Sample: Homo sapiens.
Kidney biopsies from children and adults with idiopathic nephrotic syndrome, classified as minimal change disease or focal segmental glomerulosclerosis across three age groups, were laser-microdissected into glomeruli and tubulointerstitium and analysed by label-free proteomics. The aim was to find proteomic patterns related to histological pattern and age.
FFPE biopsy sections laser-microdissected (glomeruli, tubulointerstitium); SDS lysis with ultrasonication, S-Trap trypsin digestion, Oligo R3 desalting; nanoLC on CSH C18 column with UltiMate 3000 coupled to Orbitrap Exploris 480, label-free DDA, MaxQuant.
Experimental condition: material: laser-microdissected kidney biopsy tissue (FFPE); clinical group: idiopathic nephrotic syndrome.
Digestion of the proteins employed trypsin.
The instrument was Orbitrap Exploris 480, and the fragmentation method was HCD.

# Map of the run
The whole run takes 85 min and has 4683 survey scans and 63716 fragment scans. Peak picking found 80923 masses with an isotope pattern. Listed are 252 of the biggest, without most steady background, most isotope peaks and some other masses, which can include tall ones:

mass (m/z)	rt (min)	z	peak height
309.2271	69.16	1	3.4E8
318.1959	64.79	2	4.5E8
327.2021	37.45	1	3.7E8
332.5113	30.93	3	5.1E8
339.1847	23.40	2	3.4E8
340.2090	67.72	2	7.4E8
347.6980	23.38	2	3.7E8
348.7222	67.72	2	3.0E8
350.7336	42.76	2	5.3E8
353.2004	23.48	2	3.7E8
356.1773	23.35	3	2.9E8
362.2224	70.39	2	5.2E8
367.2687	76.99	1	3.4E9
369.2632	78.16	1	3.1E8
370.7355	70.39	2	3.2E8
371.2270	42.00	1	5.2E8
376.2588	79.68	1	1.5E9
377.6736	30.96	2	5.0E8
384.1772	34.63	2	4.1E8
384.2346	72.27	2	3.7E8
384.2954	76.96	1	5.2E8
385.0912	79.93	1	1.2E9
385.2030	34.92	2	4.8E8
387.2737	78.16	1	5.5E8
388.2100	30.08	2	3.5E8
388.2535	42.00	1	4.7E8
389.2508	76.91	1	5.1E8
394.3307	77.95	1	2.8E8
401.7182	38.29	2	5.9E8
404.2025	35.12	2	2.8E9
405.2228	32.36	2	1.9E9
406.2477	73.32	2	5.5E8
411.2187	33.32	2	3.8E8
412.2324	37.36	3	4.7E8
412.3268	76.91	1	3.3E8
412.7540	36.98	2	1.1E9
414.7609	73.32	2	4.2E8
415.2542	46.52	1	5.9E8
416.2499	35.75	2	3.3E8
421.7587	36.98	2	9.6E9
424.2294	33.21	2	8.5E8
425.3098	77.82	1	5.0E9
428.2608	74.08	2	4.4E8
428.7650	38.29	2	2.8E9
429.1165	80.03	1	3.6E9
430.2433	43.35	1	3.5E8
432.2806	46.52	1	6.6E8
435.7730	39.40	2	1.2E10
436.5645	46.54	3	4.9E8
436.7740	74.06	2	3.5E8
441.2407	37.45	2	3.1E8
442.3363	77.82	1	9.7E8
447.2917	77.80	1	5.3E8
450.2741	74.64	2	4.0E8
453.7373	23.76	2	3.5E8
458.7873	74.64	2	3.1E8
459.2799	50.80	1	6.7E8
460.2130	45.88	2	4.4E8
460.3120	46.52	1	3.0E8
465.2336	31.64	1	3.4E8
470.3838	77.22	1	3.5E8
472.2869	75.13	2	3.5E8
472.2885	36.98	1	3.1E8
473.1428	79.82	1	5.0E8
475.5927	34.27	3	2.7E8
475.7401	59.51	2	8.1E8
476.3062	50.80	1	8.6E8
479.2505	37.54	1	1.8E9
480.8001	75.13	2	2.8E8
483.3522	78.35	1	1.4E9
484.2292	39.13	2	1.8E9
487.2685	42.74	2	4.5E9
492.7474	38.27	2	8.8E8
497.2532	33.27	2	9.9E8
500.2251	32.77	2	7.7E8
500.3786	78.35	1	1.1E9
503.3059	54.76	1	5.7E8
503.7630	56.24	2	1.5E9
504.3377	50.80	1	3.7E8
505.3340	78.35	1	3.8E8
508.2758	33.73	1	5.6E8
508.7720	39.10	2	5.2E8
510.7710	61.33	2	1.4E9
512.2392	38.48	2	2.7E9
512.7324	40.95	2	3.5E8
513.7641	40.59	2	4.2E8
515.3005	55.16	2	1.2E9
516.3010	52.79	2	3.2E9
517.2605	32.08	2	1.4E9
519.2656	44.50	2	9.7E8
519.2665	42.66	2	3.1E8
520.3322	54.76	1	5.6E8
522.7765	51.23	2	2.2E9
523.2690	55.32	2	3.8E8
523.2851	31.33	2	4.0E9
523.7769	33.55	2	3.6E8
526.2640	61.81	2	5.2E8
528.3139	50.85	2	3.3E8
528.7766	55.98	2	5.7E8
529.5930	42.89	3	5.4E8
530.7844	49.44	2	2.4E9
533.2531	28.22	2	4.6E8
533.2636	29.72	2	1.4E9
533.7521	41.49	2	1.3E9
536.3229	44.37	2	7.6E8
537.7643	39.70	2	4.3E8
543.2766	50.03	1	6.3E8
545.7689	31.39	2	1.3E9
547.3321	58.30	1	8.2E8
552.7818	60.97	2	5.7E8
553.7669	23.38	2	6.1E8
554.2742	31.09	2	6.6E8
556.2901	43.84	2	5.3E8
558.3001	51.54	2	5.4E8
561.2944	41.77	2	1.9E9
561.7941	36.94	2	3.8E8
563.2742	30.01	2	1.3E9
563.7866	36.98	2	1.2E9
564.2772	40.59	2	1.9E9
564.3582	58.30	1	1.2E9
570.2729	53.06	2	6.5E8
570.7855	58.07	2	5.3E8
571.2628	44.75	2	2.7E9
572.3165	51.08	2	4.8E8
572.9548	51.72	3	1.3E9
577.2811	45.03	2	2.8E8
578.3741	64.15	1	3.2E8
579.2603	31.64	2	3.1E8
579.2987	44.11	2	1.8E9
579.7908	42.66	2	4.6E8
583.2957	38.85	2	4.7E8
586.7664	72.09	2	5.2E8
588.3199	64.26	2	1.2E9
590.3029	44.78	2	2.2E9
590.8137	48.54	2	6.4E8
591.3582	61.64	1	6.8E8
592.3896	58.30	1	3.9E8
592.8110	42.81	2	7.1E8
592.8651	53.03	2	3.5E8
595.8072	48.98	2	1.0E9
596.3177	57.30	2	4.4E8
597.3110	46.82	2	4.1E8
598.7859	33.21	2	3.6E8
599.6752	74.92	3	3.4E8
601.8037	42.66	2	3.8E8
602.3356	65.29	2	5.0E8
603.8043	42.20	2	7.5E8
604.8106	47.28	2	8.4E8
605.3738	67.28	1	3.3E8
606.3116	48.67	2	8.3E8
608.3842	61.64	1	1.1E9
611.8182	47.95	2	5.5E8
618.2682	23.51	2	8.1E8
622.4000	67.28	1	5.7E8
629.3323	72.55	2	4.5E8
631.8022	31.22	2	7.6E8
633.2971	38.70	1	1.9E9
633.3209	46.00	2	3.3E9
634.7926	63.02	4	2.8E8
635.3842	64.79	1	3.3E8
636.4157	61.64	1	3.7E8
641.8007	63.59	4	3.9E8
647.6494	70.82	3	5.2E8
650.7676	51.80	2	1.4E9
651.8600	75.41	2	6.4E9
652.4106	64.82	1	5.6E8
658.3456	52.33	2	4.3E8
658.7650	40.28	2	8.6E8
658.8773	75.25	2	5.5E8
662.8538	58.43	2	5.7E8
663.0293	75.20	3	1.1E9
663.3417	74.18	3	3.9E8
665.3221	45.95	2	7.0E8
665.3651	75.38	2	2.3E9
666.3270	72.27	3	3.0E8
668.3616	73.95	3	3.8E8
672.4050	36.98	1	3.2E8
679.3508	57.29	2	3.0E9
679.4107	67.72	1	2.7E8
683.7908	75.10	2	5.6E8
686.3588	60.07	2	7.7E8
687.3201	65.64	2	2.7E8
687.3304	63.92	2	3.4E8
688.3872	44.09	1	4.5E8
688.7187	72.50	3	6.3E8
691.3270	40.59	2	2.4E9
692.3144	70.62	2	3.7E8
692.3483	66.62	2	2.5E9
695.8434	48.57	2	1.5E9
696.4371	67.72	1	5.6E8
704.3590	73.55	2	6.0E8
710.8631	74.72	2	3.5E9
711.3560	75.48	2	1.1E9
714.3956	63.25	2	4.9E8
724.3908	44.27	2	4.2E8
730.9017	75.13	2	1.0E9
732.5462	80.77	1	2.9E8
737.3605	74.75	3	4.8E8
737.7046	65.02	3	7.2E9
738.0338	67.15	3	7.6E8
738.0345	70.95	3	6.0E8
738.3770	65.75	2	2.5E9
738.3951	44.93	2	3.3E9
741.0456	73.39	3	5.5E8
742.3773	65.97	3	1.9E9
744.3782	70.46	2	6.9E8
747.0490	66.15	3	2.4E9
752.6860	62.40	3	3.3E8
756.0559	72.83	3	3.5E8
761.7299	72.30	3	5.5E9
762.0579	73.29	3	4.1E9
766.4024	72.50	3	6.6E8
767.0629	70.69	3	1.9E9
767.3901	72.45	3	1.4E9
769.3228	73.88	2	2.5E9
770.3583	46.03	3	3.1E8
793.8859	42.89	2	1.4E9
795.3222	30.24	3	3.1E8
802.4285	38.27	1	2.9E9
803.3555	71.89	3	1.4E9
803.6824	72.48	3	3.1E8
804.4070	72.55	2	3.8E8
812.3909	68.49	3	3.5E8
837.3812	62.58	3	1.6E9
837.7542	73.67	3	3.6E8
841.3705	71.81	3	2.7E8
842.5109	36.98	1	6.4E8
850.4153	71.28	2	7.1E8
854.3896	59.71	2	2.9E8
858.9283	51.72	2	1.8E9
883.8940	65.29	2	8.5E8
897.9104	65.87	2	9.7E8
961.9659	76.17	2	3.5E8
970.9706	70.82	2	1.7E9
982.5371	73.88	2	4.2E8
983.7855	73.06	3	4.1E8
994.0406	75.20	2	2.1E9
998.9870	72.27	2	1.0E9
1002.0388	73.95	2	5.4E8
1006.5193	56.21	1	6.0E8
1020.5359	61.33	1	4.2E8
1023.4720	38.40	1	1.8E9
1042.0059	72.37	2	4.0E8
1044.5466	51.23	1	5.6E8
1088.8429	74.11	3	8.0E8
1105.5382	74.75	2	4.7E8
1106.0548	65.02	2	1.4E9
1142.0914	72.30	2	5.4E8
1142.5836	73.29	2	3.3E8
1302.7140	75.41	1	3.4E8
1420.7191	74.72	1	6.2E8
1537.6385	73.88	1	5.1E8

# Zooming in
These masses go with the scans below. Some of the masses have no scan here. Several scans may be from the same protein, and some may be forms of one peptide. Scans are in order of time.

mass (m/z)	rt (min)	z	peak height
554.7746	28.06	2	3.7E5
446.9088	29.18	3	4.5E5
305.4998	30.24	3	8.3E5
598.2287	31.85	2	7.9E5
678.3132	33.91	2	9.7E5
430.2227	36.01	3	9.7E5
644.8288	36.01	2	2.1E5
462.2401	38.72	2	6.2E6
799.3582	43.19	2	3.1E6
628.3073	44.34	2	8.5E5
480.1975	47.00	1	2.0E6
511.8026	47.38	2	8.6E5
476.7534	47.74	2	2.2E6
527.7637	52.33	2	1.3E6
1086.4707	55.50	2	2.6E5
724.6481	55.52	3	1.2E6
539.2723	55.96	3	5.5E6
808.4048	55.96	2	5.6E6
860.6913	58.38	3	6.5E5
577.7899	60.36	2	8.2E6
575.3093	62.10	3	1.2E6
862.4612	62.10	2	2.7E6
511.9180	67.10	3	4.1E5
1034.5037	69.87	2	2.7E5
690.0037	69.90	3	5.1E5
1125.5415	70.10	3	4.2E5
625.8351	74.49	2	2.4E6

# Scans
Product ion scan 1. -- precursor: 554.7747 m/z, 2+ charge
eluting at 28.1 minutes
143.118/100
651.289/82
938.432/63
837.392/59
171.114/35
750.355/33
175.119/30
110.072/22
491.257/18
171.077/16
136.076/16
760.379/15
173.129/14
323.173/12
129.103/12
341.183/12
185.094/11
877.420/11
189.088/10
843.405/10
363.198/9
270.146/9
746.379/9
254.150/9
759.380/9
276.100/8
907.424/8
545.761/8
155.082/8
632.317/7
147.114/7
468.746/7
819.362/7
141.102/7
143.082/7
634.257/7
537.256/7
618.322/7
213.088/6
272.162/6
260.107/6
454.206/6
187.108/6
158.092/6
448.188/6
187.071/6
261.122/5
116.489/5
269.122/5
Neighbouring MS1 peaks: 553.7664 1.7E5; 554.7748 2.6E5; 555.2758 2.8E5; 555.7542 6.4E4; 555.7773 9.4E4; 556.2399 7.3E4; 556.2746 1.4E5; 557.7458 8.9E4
Proposed peptide: GITSVC[+57.0215]QSTR
Estimated probability: 99%
Annotation:
m/z 175.119: y1
m/z 363.198: y3
m/z 491.257: y4
m/z 651.289: y5
m/z 750.355: y6
m/z 837.392: y7
m/z 938.432: y8
m/z 171.114: b2
m/z 272.162: b3
m/z 158.092: y1-NH3
m/z 634.257: y5-NH3
m/z 254.150: b3-H2O
m/z 341.183: b4-H2O
m/z 143.118: a2
m/z 545.761: precursor-H2O^2
m/z 171.077: int TS-H2O
m/z 187.108: int SV
m/z 189.088: int TS
m/z 260.107: int VC[+57.0215]
m/z 448.188: int TSVC[+57.0215]

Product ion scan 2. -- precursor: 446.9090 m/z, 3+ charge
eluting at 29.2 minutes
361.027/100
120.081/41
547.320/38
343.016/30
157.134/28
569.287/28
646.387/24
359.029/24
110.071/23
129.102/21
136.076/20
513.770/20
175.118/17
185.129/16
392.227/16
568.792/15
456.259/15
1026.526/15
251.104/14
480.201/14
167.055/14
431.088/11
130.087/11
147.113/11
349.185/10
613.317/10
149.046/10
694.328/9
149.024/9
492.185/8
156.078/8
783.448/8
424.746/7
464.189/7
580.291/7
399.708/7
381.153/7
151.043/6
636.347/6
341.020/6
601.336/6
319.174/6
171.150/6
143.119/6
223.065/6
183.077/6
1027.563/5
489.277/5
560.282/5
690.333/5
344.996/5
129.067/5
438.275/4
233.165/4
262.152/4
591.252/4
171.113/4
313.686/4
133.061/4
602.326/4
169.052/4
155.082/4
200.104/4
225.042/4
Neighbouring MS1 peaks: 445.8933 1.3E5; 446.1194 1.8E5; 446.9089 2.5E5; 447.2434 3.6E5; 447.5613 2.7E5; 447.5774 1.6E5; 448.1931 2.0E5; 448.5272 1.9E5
Proposed peptide: LAQDGAHVVVSSR
Estimated probability: 99%
Annotation:
m/z 175.118: y1
m/z 262.152: y2
m/z 349.185: y3
m/z 547.320: y5
m/z 646.387: y6
m/z 783.448: y7
m/z 392.227: y7^2
m/z 456.259: y9^2
m/z 1026.526: y10
m/z 513.770: y10^2
m/z 613.317: y12^2
m/z 185.129: b2
m/z 568.792: y11-H2O^2
m/z 569.287: y11-NH3^2
m/z 157.134: a2
m/z 381.153: int DGAH
m/z 110.071: imm(H)

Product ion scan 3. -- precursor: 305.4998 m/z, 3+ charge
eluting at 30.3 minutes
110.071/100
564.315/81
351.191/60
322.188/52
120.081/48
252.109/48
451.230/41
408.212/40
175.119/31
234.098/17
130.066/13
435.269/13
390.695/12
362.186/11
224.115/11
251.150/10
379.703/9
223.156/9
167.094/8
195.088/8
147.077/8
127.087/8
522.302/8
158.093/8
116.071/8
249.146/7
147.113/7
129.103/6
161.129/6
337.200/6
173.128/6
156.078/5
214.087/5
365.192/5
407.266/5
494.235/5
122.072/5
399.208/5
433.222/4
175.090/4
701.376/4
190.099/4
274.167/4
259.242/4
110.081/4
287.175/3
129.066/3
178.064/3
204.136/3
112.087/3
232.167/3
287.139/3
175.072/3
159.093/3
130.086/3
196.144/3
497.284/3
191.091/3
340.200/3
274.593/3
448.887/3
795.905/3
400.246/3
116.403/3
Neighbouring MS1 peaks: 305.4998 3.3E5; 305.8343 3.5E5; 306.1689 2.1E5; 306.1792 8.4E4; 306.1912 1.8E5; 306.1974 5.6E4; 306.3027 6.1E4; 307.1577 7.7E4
Proposed peptide: VGGHLEFR
Estimated probability: 99%
Annotation:
m/z 175.119: y1
m/z 322.188: y2
m/z 451.230: y3
m/z 564.315: y4
m/z 701.376: y5
m/z 351.191: y5^2
m/z 379.703: y6^2
m/z 408.212: y7^2
m/z 158.093: y1-NH3
m/z 433.222: y3-H2O
m/z 399.208: y7-H2O^2
m/z 129.103: a2
m/z 167.094: int GH-CO
m/z 195.088: int GH
m/z 223.156: int HL-CO
m/z 251.150: int HL
m/z 252.109: int GGH
m/z 365.192: int GGHL
m/z 110.071: imm(H)
m/z 112.087: imm(R-NH3)
m/z 120.081: imm(F)

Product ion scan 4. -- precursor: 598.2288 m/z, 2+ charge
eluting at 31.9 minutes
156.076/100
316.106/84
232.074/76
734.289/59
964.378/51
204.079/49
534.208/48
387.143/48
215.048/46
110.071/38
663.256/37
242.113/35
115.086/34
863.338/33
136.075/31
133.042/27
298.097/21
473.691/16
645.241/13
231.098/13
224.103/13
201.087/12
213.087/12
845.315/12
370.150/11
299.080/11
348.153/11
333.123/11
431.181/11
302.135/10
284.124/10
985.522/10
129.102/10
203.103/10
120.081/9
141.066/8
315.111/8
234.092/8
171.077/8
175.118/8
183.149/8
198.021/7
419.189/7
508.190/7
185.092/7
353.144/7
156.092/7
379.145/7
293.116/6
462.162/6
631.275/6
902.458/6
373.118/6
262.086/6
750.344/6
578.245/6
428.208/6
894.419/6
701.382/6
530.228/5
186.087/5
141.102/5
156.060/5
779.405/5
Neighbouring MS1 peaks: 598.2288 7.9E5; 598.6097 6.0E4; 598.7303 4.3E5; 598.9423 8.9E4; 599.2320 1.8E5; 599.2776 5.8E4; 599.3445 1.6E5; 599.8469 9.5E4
Proposed peptide: AC[+57.0215]TEAEFAC[+57.0215]H
Estimated probability: 99%
Annotation:
m/z 156.076: y1
m/z 316.106: y2
m/z 387.143: y3
m/z 534.208: y4
m/z 663.256: y5
m/z 734.289: y6
m/z 863.338: y7
m/z 964.378: y8
m/z 232.074: b2
m/z 333.123: b3
m/z 462.162: b4
m/z 298.097: y2-H2O
m/z 645.241: y5-H2O
m/z 845.315: y7-H2O
m/z 473.691: y8-H2O^2
m/z 315.111: b3-H2O
m/z 204.079: a2
m/z 201.087: int EA
m/z 203.103: int TE-CO
m/z 213.087: int TE-H2O
m/z 231.098: int TE
m/z 234.092: int C[+57.0215]T-CO
m/z 262.086: int C[+57.0215]T
m/z 284.124: int TEA-H2O
m/z 302.135: int TEA
m/z 348.153: int AEF
m/z 379.145: int FAC[+57.0215]
m/z 419.189: int AEFA
m/z 110.071: imm(H)
m/z 120.081: imm(F)
m/z 133.042: imm(C(cam))

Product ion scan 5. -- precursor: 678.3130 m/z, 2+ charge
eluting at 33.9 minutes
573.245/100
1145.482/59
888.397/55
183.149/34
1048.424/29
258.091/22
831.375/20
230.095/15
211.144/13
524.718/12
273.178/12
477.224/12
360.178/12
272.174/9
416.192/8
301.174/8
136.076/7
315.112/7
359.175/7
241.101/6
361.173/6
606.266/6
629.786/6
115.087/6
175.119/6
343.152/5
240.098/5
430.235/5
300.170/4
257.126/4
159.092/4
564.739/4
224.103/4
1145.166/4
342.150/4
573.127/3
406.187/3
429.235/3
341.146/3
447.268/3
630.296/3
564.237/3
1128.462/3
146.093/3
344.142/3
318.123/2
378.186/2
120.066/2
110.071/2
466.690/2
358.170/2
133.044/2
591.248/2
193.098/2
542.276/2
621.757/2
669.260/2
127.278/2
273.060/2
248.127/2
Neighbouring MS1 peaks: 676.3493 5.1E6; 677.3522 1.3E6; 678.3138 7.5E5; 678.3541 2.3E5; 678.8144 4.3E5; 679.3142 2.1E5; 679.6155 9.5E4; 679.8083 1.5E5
Proposed peptide: PLPC[+57.0215]GPQEAAC[+57.0215]R
Estimated probability: 99%
Annotation:
m/z 175.119: y1
m/z 406.187: y3
m/z 477.224: y4
m/z 606.266: y5
m/z 831.375: y7
m/z 416.192: y7^2
m/z 888.397: y8
m/z 1048.424: y9
m/z 524.718: y9^2
m/z 1145.482: y10
m/z 573.245: y10^2
m/z 629.786: y11^2
m/z 211.144: b2
m/z 318.123: y2-NH3
m/z 1128.462: y10-NH3
m/z 564.237: y10-H2O^2
m/z 183.149: a2
m/z 230.095: int PC[+57.0215]-CO
m/z 258.091: int PC[+57.0215]
m/z 315.112: int PC[+57.0215]G
m/z 133.044: imm(C(cam))
m/z 564.739: y10-H2O^2 M+1

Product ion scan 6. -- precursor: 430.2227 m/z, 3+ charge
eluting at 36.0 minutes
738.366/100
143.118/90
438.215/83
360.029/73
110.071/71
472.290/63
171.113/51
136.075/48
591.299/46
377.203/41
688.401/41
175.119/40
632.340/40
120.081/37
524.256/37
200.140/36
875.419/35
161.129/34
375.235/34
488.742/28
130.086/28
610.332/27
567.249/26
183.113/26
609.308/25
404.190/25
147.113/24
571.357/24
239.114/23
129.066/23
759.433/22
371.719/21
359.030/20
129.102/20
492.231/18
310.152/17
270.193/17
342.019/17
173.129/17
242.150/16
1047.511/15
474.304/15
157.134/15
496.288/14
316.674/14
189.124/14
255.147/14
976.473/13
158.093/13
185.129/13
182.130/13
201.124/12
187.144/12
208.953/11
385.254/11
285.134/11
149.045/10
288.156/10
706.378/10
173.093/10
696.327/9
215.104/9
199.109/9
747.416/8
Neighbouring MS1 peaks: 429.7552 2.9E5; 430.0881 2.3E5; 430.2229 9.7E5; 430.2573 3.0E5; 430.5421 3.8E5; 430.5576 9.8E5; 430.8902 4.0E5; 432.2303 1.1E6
Proposed peptide: AGIATHFVDSE[+14.0157]K
Estimated probability: 85%
Annotation:
m/z 147.113: y1
m/z 377.203: y3
m/z 492.231: y4
m/z 591.299: y5
m/z 738.366: y6
m/z 875.419: y7
m/z 438.215: y7^2
m/z 976.473: y8
m/z 488.742: y8^2
m/z 1047.511: y9
m/z 524.256: y9^2
m/z 609.308: y11^2
m/z 129.066: b2
m/z 242.150: b3
m/z 129.102: y1-H2O
m/z 130.086: y1-NH3
m/z 310.152: int ATH
m/z 110.071: imm(H)
m/z 120.081: imm(F)

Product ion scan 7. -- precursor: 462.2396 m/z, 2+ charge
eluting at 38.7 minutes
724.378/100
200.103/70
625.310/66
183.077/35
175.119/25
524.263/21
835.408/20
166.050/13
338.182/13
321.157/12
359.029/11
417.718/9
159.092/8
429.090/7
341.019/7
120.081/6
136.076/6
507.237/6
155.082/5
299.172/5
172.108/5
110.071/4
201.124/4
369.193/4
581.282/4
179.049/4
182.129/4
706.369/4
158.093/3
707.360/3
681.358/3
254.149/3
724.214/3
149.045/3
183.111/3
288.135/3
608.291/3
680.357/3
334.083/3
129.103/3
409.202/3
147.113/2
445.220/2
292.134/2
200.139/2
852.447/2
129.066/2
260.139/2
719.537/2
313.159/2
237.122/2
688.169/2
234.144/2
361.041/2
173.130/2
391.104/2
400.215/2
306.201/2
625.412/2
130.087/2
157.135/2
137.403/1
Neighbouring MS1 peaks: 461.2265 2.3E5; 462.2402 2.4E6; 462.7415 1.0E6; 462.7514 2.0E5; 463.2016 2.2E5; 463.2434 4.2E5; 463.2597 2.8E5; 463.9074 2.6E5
Proposed peptide: AQVTWYR
Estimated probability: 99%
Annotation:
m/z 175.119: y1
m/z 338.182: y2
m/z 524.263: y3
m/z 625.310: y4
m/z 313.159: y4^2
m/z 724.378: y5
m/z 200.103: b2
m/z 299.172: b3
m/z 158.093: y1-NH3
m/z 321.157: y2-NH3
m/z 507.237: y3-NH3
m/z 706.369: y5-H2O
m/z 835.408: y6-NH3
m/z 417.718: y6-H2O^2
m/z 183.077: b2-NH3
m/z 172.108: a2
m/z 173.130: int VT-CO
m/z 183.111: int VT-H2O
m/z 201.124: int VT
m/z 260.139: int TW-CO
m/z 288.135: int TW
m/z 136.076: imm(Y)
m/z 159.092: imm(W)

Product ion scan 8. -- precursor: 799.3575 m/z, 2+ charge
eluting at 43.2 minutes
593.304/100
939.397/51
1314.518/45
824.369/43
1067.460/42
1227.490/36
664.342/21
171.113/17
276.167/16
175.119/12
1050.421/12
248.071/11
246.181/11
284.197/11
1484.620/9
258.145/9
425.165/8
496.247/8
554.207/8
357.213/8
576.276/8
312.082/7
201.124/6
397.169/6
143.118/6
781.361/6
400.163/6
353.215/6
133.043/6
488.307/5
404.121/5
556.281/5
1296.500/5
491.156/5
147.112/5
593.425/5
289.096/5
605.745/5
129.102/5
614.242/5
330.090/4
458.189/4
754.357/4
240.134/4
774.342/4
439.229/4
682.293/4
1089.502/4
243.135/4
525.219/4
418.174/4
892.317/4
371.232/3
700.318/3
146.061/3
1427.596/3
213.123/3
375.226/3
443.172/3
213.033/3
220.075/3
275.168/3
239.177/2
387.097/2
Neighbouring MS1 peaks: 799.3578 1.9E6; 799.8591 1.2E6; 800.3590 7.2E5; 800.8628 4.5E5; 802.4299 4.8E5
Proposed peptide: IGLSC[+57.0215]QDC[+57.0215]APGYTR
Estimated probability: 99%
Annotation:
m/z 175.119: y1
m/z 276.167: y2
m/z 439.229: y3
m/z 496.247: y4
m/z 593.304: y5
m/z 664.342: y6
m/z 824.369: y7
m/z 939.397: y8
m/z 1067.460: y9
m/z 1227.490: y10
m/z 614.242: y10^2
m/z 1314.518: y11
m/z 1427.596: y12
m/z 1484.620: y13
m/z 171.113: b2
m/z 284.197: b3
m/z 371.232: b4
m/z 774.342: b7
m/z 576.276: y5-NH3
m/z 1050.421: y9-NH3
m/z 525.219: y9-H2O^2
m/z 1296.500: y11-H2O
m/z 353.215: b4-H2O
m/z 143.118: a2
m/z 201.124: int LS
m/z 220.075: int SC[+57.0215]-CO
m/z 240.134: int GLS-H2O
m/z 248.071: int SC[+57.0215]
m/z 258.145: int GLS
m/z 289.096: int C[+57.0215]Q
m/z 404.121: int C[+57.0215]QD
m/z 418.174: int GLSC[+57.0215]
m/z 491.156: int SC[+57.0215]QD
m/z 133.043: imm(C(cam))

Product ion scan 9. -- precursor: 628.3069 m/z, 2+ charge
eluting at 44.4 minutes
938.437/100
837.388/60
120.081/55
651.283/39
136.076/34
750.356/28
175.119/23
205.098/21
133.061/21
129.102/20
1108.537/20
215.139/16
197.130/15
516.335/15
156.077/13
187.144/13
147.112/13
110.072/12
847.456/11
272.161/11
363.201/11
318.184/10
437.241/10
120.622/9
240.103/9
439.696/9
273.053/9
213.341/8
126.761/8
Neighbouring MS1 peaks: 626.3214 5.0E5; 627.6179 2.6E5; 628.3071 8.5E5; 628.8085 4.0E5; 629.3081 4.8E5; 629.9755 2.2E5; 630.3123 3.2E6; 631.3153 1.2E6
Against scan 1, this peptide measures about 147.06 Da heavier. Shared peaks include scan 1's y1, y3, y5, y6, y7 and y8. Moved by the same mass: scan 1's b2 to 318.184 (b3 here).
Proposed peptide: FGITSVC[+57.0215]QSTR
Estimated probability: 99%
Annotation:
m/z 175.119: y1
m/z 363.201: y3
m/z 651.283: y5
m/z 750.356: y6
m/z 837.388: y7
m/z 938.437: y8
m/z 1108.537: y10
m/z 205.098: b2
m/z 318.184: b3
m/z 187.144: int IT-CO
m/z 197.130: int IT-H2O
m/z 215.139: int IT
m/z 272.161: int GIT
m/z 120.081: imm(F)

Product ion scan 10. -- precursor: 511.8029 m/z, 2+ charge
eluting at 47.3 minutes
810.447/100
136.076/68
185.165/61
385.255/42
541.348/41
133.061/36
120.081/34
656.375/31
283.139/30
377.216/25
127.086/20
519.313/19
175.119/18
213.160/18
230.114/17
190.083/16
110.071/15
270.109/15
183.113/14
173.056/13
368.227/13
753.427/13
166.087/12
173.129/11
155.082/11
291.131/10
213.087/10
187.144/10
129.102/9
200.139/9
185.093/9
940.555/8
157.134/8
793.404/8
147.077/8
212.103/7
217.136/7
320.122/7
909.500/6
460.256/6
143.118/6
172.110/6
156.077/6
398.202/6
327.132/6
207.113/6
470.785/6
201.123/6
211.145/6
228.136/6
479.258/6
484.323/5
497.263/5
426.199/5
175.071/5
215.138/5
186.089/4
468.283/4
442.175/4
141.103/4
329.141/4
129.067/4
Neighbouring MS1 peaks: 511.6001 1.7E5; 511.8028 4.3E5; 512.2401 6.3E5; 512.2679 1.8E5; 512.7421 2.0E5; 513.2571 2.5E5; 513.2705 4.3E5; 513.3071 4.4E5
Proposed peptide: LVGPDGVPLR
Estimated probability: 99%
Annotation:
m/z 175.119: y1
m/z 385.255: y3
m/z 484.323: y4
m/z 541.348: y5
m/z 656.375: y6
m/z 753.427: y7
m/z 377.216: y7^2
m/z 810.447: y8
m/z 213.160: b2
m/z 368.227: y3-NH3
m/z 185.165: a2
m/z 127.086: int GP-CO
m/z 155.082: int GP
m/z 173.056: int DG
m/z 185.093: int PD-CO
m/z 211.145: int PL
m/z 213.087: int PD
m/z 270.109: int GPD
m/z 327.132: int GPDG

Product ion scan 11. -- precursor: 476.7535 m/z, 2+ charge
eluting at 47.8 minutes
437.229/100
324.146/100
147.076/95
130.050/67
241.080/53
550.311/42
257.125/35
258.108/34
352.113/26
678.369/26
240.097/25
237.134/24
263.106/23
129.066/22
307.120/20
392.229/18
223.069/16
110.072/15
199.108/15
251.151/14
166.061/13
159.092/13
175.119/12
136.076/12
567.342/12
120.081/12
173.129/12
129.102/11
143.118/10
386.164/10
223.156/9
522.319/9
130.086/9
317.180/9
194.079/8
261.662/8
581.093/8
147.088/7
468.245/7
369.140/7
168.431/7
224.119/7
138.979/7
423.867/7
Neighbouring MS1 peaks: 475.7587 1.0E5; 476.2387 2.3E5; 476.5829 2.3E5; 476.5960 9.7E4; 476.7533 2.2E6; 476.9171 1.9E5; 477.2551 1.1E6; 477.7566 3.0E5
Proposed peptide: WHLLQQQ
Estimated probability: 98%
Annotation:
m/z 147.076: y1
m/z 324.146: b2
m/z 437.229: b3
m/z 550.311: b4
m/z 678.369: b5
m/z 129.066: y1-H2O
m/z 130.050: y1-NH3
m/z 257.125: y2-H2O
m/z 258.108: y2-NH3
m/z 386.164: y3-NH3
m/z 522.319: a4
m/z 223.156: int HL-CO
m/z 251.151: int HL
m/z 110.072: imm(H)
m/z 159.092: imm(W)

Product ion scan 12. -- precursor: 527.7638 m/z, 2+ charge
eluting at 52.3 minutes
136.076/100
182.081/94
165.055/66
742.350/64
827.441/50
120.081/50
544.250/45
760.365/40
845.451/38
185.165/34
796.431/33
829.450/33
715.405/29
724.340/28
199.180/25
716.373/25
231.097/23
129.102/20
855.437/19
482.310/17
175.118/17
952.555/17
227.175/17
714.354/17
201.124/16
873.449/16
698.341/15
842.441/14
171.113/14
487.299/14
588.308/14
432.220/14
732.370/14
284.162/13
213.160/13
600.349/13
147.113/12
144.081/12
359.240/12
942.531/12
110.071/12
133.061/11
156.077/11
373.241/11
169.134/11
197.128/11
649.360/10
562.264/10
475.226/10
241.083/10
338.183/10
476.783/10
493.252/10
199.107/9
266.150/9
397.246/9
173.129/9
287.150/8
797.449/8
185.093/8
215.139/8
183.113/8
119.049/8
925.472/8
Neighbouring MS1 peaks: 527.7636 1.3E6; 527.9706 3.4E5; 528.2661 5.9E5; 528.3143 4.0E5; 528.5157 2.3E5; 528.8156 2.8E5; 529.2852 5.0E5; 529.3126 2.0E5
Proposed peptide: EEFRPTIY
Estimated probability: 99%
Annotation:
m/z 182.081: y1
m/z 649.360: y5
m/z 796.431: y6
m/z 925.472: y7
m/z 562.264: b4
m/z 760.365: b6
m/z 873.449: b7
m/z 241.083: b2-H2O
m/z 544.250: b4-H2O
m/z 742.350: b6-H2O
m/z 855.437: b7-H2O
m/z 231.097: a2
m/z 732.370: a6
m/z 845.451: a7
m/z 120.081: imm(F)
m/z 136.076: imm(Y)

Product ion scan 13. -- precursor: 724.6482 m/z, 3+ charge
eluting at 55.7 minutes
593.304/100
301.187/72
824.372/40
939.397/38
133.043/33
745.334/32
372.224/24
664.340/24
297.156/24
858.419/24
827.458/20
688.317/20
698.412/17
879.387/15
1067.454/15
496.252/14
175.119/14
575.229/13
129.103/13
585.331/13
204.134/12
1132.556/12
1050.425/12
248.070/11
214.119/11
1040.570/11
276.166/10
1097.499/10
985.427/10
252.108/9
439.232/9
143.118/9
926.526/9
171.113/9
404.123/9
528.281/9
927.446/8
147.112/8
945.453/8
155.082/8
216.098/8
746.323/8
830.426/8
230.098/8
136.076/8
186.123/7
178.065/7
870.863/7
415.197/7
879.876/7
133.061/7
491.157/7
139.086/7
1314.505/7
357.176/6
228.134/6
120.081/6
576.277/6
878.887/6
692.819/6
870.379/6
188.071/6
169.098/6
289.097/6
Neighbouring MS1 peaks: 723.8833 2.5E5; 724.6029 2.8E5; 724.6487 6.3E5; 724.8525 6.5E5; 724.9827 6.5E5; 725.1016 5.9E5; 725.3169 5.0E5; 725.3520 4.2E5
Relative to scan 8, this peptide measures about 574.22 Da heavier. The peaks in common include that scan's y3, y4, y5, y6, y7, y8, y9 and y11. Shifted by that mass: scan 8's b2 to 745.334 (b7 here), b3 to 858.419 (b8 here), b4 to 945.453 (b9 here).
Proposed peptide: C[+57.0215]PPGYIGLSC[+57.0215]QDC[+57.0215]APGYTR
Estimated probability: 99%
Annotation:
m/z 175.119: y1
m/z 276.166: y2
m/z 439.232: y3
m/z 496.252: y4
m/z 593.304: y5
m/z 297.156: y5^2
m/z 664.340: y6
m/z 824.372: y7
m/z 939.397: y8
m/z 1067.454: y9
m/z 1314.505: y11
m/z 575.229: b5
m/z 688.317: b6
m/z 745.334: b7
m/z 858.419: b8
m/z 945.453: b9
m/z 576.277: y5-NH3
m/z 1050.425: y9-NH3
m/z 927.446: b9-H2O
m/z 133.043: a1
m/z 230.098: a2
m/z 830.426: a8
m/z 143.118: int IG-CO
m/z 155.082: int PG
m/z 169.098: int AP
m/z 171.113: int IG
m/z 248.070: int SC[+57.0215]
m/z 289.097: int C[+57.0215]Q
m/z 404.123: int C[+57.0215]QD
m/z 415.197: int PPGY
m/z 491.157: int SC[+57.0215]QD
m/z 528.281: int PPGYI
m/z 136.076: imm(Y)

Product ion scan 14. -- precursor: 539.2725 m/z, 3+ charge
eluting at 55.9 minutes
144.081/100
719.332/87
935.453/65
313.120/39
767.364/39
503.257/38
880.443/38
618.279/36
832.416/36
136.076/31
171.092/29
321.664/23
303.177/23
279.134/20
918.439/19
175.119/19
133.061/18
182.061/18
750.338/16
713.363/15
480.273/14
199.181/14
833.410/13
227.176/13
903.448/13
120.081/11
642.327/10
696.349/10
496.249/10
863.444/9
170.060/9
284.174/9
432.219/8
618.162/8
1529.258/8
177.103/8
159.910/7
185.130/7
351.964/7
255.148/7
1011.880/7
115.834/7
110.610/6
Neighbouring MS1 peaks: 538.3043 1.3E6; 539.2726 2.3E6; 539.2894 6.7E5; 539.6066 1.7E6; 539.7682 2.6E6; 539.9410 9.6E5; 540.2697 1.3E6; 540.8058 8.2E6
Proposed peptide: QNASLQAAITDAEQR
Estimated probability: 99%
Annotation:
m/z 175.119: y1
m/z 303.177: y2
m/z 432.219: y3
m/z 503.257: y4
m/z 618.279: y5
m/z 719.332: y6
m/z 832.416: y7
m/z 903.448: y8
m/z 642.327: b6
m/z 713.363: b7
m/z 496.249: b5-H2O
m/z 767.364: b8-NH3
m/z 880.443: b9-NH3
m/z 185.130: int AI

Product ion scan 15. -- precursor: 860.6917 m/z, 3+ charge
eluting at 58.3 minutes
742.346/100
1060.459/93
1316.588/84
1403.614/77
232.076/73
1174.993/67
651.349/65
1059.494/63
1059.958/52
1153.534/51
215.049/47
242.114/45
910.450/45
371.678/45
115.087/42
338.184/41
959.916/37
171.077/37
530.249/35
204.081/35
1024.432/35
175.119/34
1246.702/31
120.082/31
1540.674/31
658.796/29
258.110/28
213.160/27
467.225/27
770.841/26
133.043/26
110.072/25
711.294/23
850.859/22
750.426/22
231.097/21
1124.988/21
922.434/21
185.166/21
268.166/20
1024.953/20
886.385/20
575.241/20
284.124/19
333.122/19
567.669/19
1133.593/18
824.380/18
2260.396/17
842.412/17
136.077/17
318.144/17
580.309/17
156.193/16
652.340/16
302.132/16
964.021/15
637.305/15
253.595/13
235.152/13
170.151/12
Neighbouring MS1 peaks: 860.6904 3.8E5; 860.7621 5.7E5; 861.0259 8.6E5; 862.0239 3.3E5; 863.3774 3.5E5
Against scan 4, the neutral mass is about 1384.61 Da heavier. Recurring here: that scan's b2 and b3. Moved by the same mass: that scan's y1 to 1540.674 (y12 here).
Proposed peptide: AC[+57.0215]TEAEFAC[+57.0215]HSYNEC[+57.0215]VALEYR
Estimated probability: 99%
Annotation:
m/z 175.119: y1
m/z 338.184: y2
m/z 467.225: y3
m/z 580.309: y4
m/z 651.349: y5
m/z 750.426: y6
m/z 910.450: y7
m/z 1153.534: y9
m/z 1316.588: y10
m/z 658.796: y10^2
m/z 1403.614: y11
m/z 1540.674: y12
m/z 770.841: y12^2
m/z 850.859: y13^2
m/z 886.385: y14^2
m/z 959.916: y15^2
m/z 1024.432: y16^2
m/z 1059.958: y17^2
m/z 1174.993: y19^2
m/z 232.076: b2
m/z 333.122: b3
m/z 204.081: a2
m/z 231.097: int TE
m/z 110.072: imm(H)
m/z 120.082: imm(F)
m/z 133.043: imm(C(cam))
m/z 136.077: imm(Y)
m/z 1060.459: y17^2 M+1

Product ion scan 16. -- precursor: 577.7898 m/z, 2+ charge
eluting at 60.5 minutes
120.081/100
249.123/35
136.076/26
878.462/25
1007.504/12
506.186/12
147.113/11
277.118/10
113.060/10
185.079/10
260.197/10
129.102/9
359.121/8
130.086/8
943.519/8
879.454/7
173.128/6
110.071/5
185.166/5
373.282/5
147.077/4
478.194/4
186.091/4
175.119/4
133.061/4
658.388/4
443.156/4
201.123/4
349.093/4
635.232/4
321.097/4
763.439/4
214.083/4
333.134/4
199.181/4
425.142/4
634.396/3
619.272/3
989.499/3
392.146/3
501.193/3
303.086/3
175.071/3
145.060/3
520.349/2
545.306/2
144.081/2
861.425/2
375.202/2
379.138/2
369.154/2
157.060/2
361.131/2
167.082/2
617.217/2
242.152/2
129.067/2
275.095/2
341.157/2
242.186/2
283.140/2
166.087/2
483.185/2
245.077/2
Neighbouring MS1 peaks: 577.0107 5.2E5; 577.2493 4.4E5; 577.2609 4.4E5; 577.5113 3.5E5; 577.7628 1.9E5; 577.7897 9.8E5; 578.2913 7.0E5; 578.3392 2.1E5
Proposed peptide: FEDENFILK
Estimated probability: 99%
Annotation:
m/z 147.113: y1
m/z 260.197: y2
m/z 373.282: y3
m/z 520.349: y4
m/z 634.396: y5
m/z 763.439: y6
m/z 878.462: y7
m/z 1007.504: y8
m/z 277.118: b2
m/z 392.146: b3
m/z 635.232: b5
m/z 129.102: y1-H2O
m/z 130.086: y1-NH3
m/z 242.186: y2-H2O
m/z 861.425: y7-NH3
m/z 989.499: y8-H2O
m/z 617.217: b5-H2O
m/z 249.123: a2
m/z 245.077: int ED
m/z 359.121: int DEN
m/z 375.202: int NFI
m/z 506.186: int DENF
m/z 120.081: imm(F)

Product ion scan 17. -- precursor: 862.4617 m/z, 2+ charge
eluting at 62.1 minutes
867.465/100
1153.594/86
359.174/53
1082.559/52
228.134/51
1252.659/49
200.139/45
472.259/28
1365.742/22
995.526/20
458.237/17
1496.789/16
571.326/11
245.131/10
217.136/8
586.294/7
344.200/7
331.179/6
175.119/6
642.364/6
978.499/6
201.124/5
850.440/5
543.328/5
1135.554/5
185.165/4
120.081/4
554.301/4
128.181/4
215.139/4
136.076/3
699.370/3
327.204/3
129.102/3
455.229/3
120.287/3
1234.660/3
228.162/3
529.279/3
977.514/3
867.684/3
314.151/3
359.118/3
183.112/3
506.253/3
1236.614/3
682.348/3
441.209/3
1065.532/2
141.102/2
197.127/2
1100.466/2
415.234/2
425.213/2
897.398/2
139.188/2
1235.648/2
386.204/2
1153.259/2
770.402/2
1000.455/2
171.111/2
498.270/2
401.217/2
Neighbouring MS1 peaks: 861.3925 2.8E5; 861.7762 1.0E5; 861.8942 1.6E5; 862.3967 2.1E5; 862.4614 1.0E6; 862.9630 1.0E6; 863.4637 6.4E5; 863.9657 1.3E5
Proposed peptide: NIMLVASQPALQGPER
Estimated probability: 99%
Annotation:
m/z 175.119: y1
m/z 401.217: y3
m/z 458.237: y4
m/z 586.294: y5
m/z 867.465: y8
m/z 995.526: y9
m/z 498.270: y9^2
m/z 1082.559: y10
m/z 1153.594: y11
m/z 1252.659: y12
m/z 1365.742: y13
m/z 1496.789: y14
m/z 228.134: b2
m/z 359.174: b3
m/z 472.259: b4
m/z 571.326: b5
m/z 642.364: b6
m/z 441.209: y4-NH3
m/z 682.348: y6-NH3
m/z 850.440: y8-NH3
m/z 977.514: y9-H2O
m/z 978.499: y9-NH3
m/z 1065.532: y10-NH3
m/z 1234.660: y12-H2O
m/z 1235.648: y12-NH3
m/z 455.229: b4-NH3
m/z 554.301: b5-NH3
m/z 200.139: a2
m/z 331.179: a3
m/z 543.328: a5
m/z 171.111: int VA
m/z 217.136: int IM-CO
m/z 245.131: int IM
m/z 344.200: int MLV
m/z 386.204: int VASQ
m/z 415.234: int MLVA

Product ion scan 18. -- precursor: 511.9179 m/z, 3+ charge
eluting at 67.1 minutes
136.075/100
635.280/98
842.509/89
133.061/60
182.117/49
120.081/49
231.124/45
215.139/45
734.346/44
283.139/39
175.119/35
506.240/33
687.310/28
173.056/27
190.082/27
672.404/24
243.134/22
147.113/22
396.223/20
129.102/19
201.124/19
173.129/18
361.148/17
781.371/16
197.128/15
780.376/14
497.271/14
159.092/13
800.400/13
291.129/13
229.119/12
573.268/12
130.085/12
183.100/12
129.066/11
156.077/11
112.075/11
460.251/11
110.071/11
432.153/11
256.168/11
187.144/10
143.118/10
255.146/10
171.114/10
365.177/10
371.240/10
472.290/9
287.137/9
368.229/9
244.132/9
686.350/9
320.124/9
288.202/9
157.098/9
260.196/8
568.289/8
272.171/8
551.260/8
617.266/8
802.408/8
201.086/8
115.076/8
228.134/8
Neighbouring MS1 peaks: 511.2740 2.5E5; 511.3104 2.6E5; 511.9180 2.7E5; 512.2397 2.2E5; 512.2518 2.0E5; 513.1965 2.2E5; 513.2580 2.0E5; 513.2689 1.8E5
Proposed peptide: [+27.9949]-VKEGMNIVEAMER
Estimated probability: 60%
Close rivals: VK[+27.9949]EGMNIVEAMER (confidence 20%)
Same sequence; the site is what is uncertain.
Annotation, taking the likeliest candidate:
m/z 175.119: y1
m/z 506.240: y4
m/z 635.280: y5
m/z 734.346: y6
m/z 256.168: b2
m/z 573.268: b5
m/z 287.137: b5^2
m/z 687.310: b6
m/z 800.400: b7
m/z 617.266: y5-H2O
m/z 432.153: int EGMN

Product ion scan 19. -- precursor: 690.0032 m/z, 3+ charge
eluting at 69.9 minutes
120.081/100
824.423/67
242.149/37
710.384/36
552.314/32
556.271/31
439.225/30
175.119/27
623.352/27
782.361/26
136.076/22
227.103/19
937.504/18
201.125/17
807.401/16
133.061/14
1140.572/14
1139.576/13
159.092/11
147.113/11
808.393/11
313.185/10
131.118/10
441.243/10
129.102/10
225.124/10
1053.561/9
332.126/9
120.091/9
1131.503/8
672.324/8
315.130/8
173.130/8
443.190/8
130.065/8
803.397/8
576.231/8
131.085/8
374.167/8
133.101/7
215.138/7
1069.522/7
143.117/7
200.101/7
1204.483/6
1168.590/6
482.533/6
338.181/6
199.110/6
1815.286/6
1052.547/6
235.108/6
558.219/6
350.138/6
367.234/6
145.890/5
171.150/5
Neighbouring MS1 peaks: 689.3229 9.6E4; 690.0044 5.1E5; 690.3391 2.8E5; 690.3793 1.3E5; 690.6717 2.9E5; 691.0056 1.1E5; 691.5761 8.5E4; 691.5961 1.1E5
Proposed peptide: IQAQDPEFSDLNSAITYR
Estimated probability: 99%
Annotation:
m/z 175.119: y1
m/z 338.181: y2
m/z 439.225: y3
m/z 552.314: y4
m/z 623.352: y5
m/z 710.384: y6
m/z 824.423: y7
m/z 937.504: y8
m/z 1052.547: y9
m/z 1139.576: y10
m/z 242.149: b2
m/z 313.185: b3
m/z 441.243: b4
m/z 556.271: b5
m/z 782.361: b7
m/z 1131.503: b10
m/z 807.401: y7-NH3
m/z 225.124: b2-NH3
m/z 200.101: int QA
m/z 215.138: int IT
m/z 227.103: int PE
m/z 235.108: int FS
m/z 315.130: int AQD
m/z 374.167: int PEF
m/z 443.190: int QAQD
m/z 576.231: int PEFSD
m/z 120.081: imm(F)
m/z 136.076: imm(Y)
m/z 1140.572: y10 M+1

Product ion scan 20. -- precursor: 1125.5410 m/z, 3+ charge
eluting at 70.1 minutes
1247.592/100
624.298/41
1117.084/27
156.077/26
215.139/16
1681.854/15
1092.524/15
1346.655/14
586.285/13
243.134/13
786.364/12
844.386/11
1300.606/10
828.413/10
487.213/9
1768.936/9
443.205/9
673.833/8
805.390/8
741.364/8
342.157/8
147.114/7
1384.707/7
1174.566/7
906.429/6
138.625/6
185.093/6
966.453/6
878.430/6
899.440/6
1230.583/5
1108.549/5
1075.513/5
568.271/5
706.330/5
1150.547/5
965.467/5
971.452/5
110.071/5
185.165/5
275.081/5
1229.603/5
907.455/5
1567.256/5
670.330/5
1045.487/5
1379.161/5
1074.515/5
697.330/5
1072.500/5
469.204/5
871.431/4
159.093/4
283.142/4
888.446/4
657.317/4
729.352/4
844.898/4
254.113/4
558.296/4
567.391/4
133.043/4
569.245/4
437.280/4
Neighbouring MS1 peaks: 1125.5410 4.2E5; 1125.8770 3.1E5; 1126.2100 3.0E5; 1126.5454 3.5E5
Proposed peptide: IEPSSSQVAEGQTLDLNC[+57.0215]VVPGQSHAQVTWH
Estimated probability: 90%
Annotation:
m/z 156.077: y1
m/z 342.157: y2
m/z 443.205: y3
m/z 670.330: y5
m/z 741.364: y6
m/z 878.430: y7
m/z 965.467: y8
m/z 1150.547: y10
m/z 1247.592: y11
m/z 624.298: y11^2
m/z 1346.655: y12
m/z 673.833: y12^2
m/z 243.134: b2
m/z 729.352: b7
m/z 828.413: b8
m/z 899.440: b9
m/z 1075.513: y9-H2O
m/z 1229.603: y11-H2O
m/z 1230.583: y11-NH3
m/z 1072.500: y19-H2O^2
m/z 1379.161: y25-NH3^2
m/z 215.139: a2
m/z 185.093: int PS
m/z 275.081: int NC[+57.0215]
m/z 283.142: int PGQ
m/z 487.213: int PSSSQ
m/z 586.285: int PSSSQV
m/z 110.071: imm(H)
m/z 133.043: imm(C(cam))
m/z 159.093: imm(W)

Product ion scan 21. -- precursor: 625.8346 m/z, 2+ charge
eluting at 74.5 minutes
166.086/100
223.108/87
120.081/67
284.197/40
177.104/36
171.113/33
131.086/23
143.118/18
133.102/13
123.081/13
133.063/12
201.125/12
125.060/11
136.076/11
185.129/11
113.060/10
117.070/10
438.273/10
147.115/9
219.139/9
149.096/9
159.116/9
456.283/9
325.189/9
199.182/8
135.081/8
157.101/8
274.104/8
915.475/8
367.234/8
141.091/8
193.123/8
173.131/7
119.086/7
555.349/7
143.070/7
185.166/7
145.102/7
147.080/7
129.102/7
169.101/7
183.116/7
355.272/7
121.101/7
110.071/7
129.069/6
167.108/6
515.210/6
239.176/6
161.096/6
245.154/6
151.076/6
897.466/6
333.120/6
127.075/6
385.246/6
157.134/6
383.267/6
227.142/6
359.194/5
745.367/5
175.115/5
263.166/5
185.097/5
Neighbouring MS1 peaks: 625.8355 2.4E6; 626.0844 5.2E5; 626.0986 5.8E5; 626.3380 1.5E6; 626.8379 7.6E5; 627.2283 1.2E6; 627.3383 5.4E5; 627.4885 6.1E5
Proposed peptide: VALVTASTDGIGF
Estimated probability: 99%
Annotation:
m/z 166.086: y1
m/z 223.108: y2
m/z 171.113: b2
m/z 284.197: b3
m/z 383.267: b4
m/z 555.349: b6
m/z 915.475: b10
m/z 897.466: b10-H2O
m/z 143.118: a2
m/z 355.272: a4
m/z 157.134: int AL-CO
m/z 185.129: int AL
m/z 201.125: int VT
m/z 274.104: int TDG
m/z 359.194: int VTAS
m/z 385.246: int ALVT
m/z 120.081: imm(F)

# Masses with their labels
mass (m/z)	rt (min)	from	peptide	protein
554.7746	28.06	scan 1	GITSVC[+57.0215]QSTR	HSPG2
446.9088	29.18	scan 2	LAQDGAHVVVSSR	DHRS4
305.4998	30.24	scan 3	VGGHLEFR	HSPG2
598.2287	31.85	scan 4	AC[+57.0215]TEAEFAC[+57.0215]H	HSPG2
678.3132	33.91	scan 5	PLPC[+57.0215]GPQEAAC[+57.0215]R	HSPG2
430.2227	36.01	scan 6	AGIATHFVDSE[+14.0157]K	HIBCH
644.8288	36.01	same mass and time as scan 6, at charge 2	AGIATHFVDSE[+14.0157]K	HIBCH
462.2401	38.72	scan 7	AQVTWYR	HSPG2
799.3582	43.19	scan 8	IGLSC[+57.0215]QDC[+57.0215]APGYTR	HSPG2
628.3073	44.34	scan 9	FGITSVC[+57.0215]QSTR	HSPG2
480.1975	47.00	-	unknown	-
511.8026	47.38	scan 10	LVGPDGVPLR	GPX1
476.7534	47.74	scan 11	WHLLQQQ	KRT78 (or a close relative), a contaminant
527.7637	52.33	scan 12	EEFRPTIY	GNA13
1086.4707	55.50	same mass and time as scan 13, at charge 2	C[+57.0215]PPGYIGLSC[+57.0215]QDC[+57.0215]APGYTR	HSPG2
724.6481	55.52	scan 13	C[+57.0215]PPGYIGLSC[+57.0215]QDC[+57.0215]APGYTR	HSPG2
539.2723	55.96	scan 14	QNASLQAAITDAEQR	KRT78 (or a close relative), a contaminant
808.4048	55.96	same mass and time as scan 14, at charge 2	QNASLQAAITDAEQR	KRT78 (or a close relative), a contaminant
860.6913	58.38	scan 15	AC[+57.0215]TEAEFAC[+57.0215]HSYNEC[+57.0215]VALEYR	HSPG2
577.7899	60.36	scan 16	FEDENFILK	PPIA
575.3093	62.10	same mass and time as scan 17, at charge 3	NIMLVASQPALQGPER	HSPG2
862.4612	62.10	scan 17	NIMLVASQPALQGPER	HSPG2
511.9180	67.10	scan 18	[+27.9949]-VKEGMNIVEAMER (uncertain)	PPIA, if the peptide is right
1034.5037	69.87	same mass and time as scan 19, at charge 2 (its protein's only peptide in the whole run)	IQAQDPEFSDLNSAITYR	CDHR5 (rests on one peptide)
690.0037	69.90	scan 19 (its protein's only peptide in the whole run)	IQAQDPEFSDLNSAITYR	CDHR5 (rests on one peptide)
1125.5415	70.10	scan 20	IEPSSSQVAEGQTLDLNC[+57.0215]VVPGQSHAQVTWH	HSPG2
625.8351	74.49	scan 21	VALVTASTDGIGF	DHRS4 (or a close relative)

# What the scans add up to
- Scans 1, 3, 4, 5, 7, 8, 9, 13, 15, 17 and 20: 11 peptides of Basement membrane-specific heparan sulfate proteoglycan core protein (HSPG2, P98160). These scans cover residues 198-218, 282-293, 524-534, 1441-1456, 1532-1550, 2080-2086, 2345-2375 and 3985-3992 of its 4391 residues.
- Scans 2 and 21: 2 peptides of Dehydrogenase/reductase SDR family member 4 (DHRS4, Q9BTZ2). These scans cover residues 34-46 and 52-64 of its 278 residues. 1 of the peptides could also come from a close relative.
- Scans 11 and 14: 2 peptides of Keratin, type II cytoskeletal 78 (KRT78, Q8N1N4), a common contaminant. These scans cover residues 143-149 and 349-363 of its 520 residues.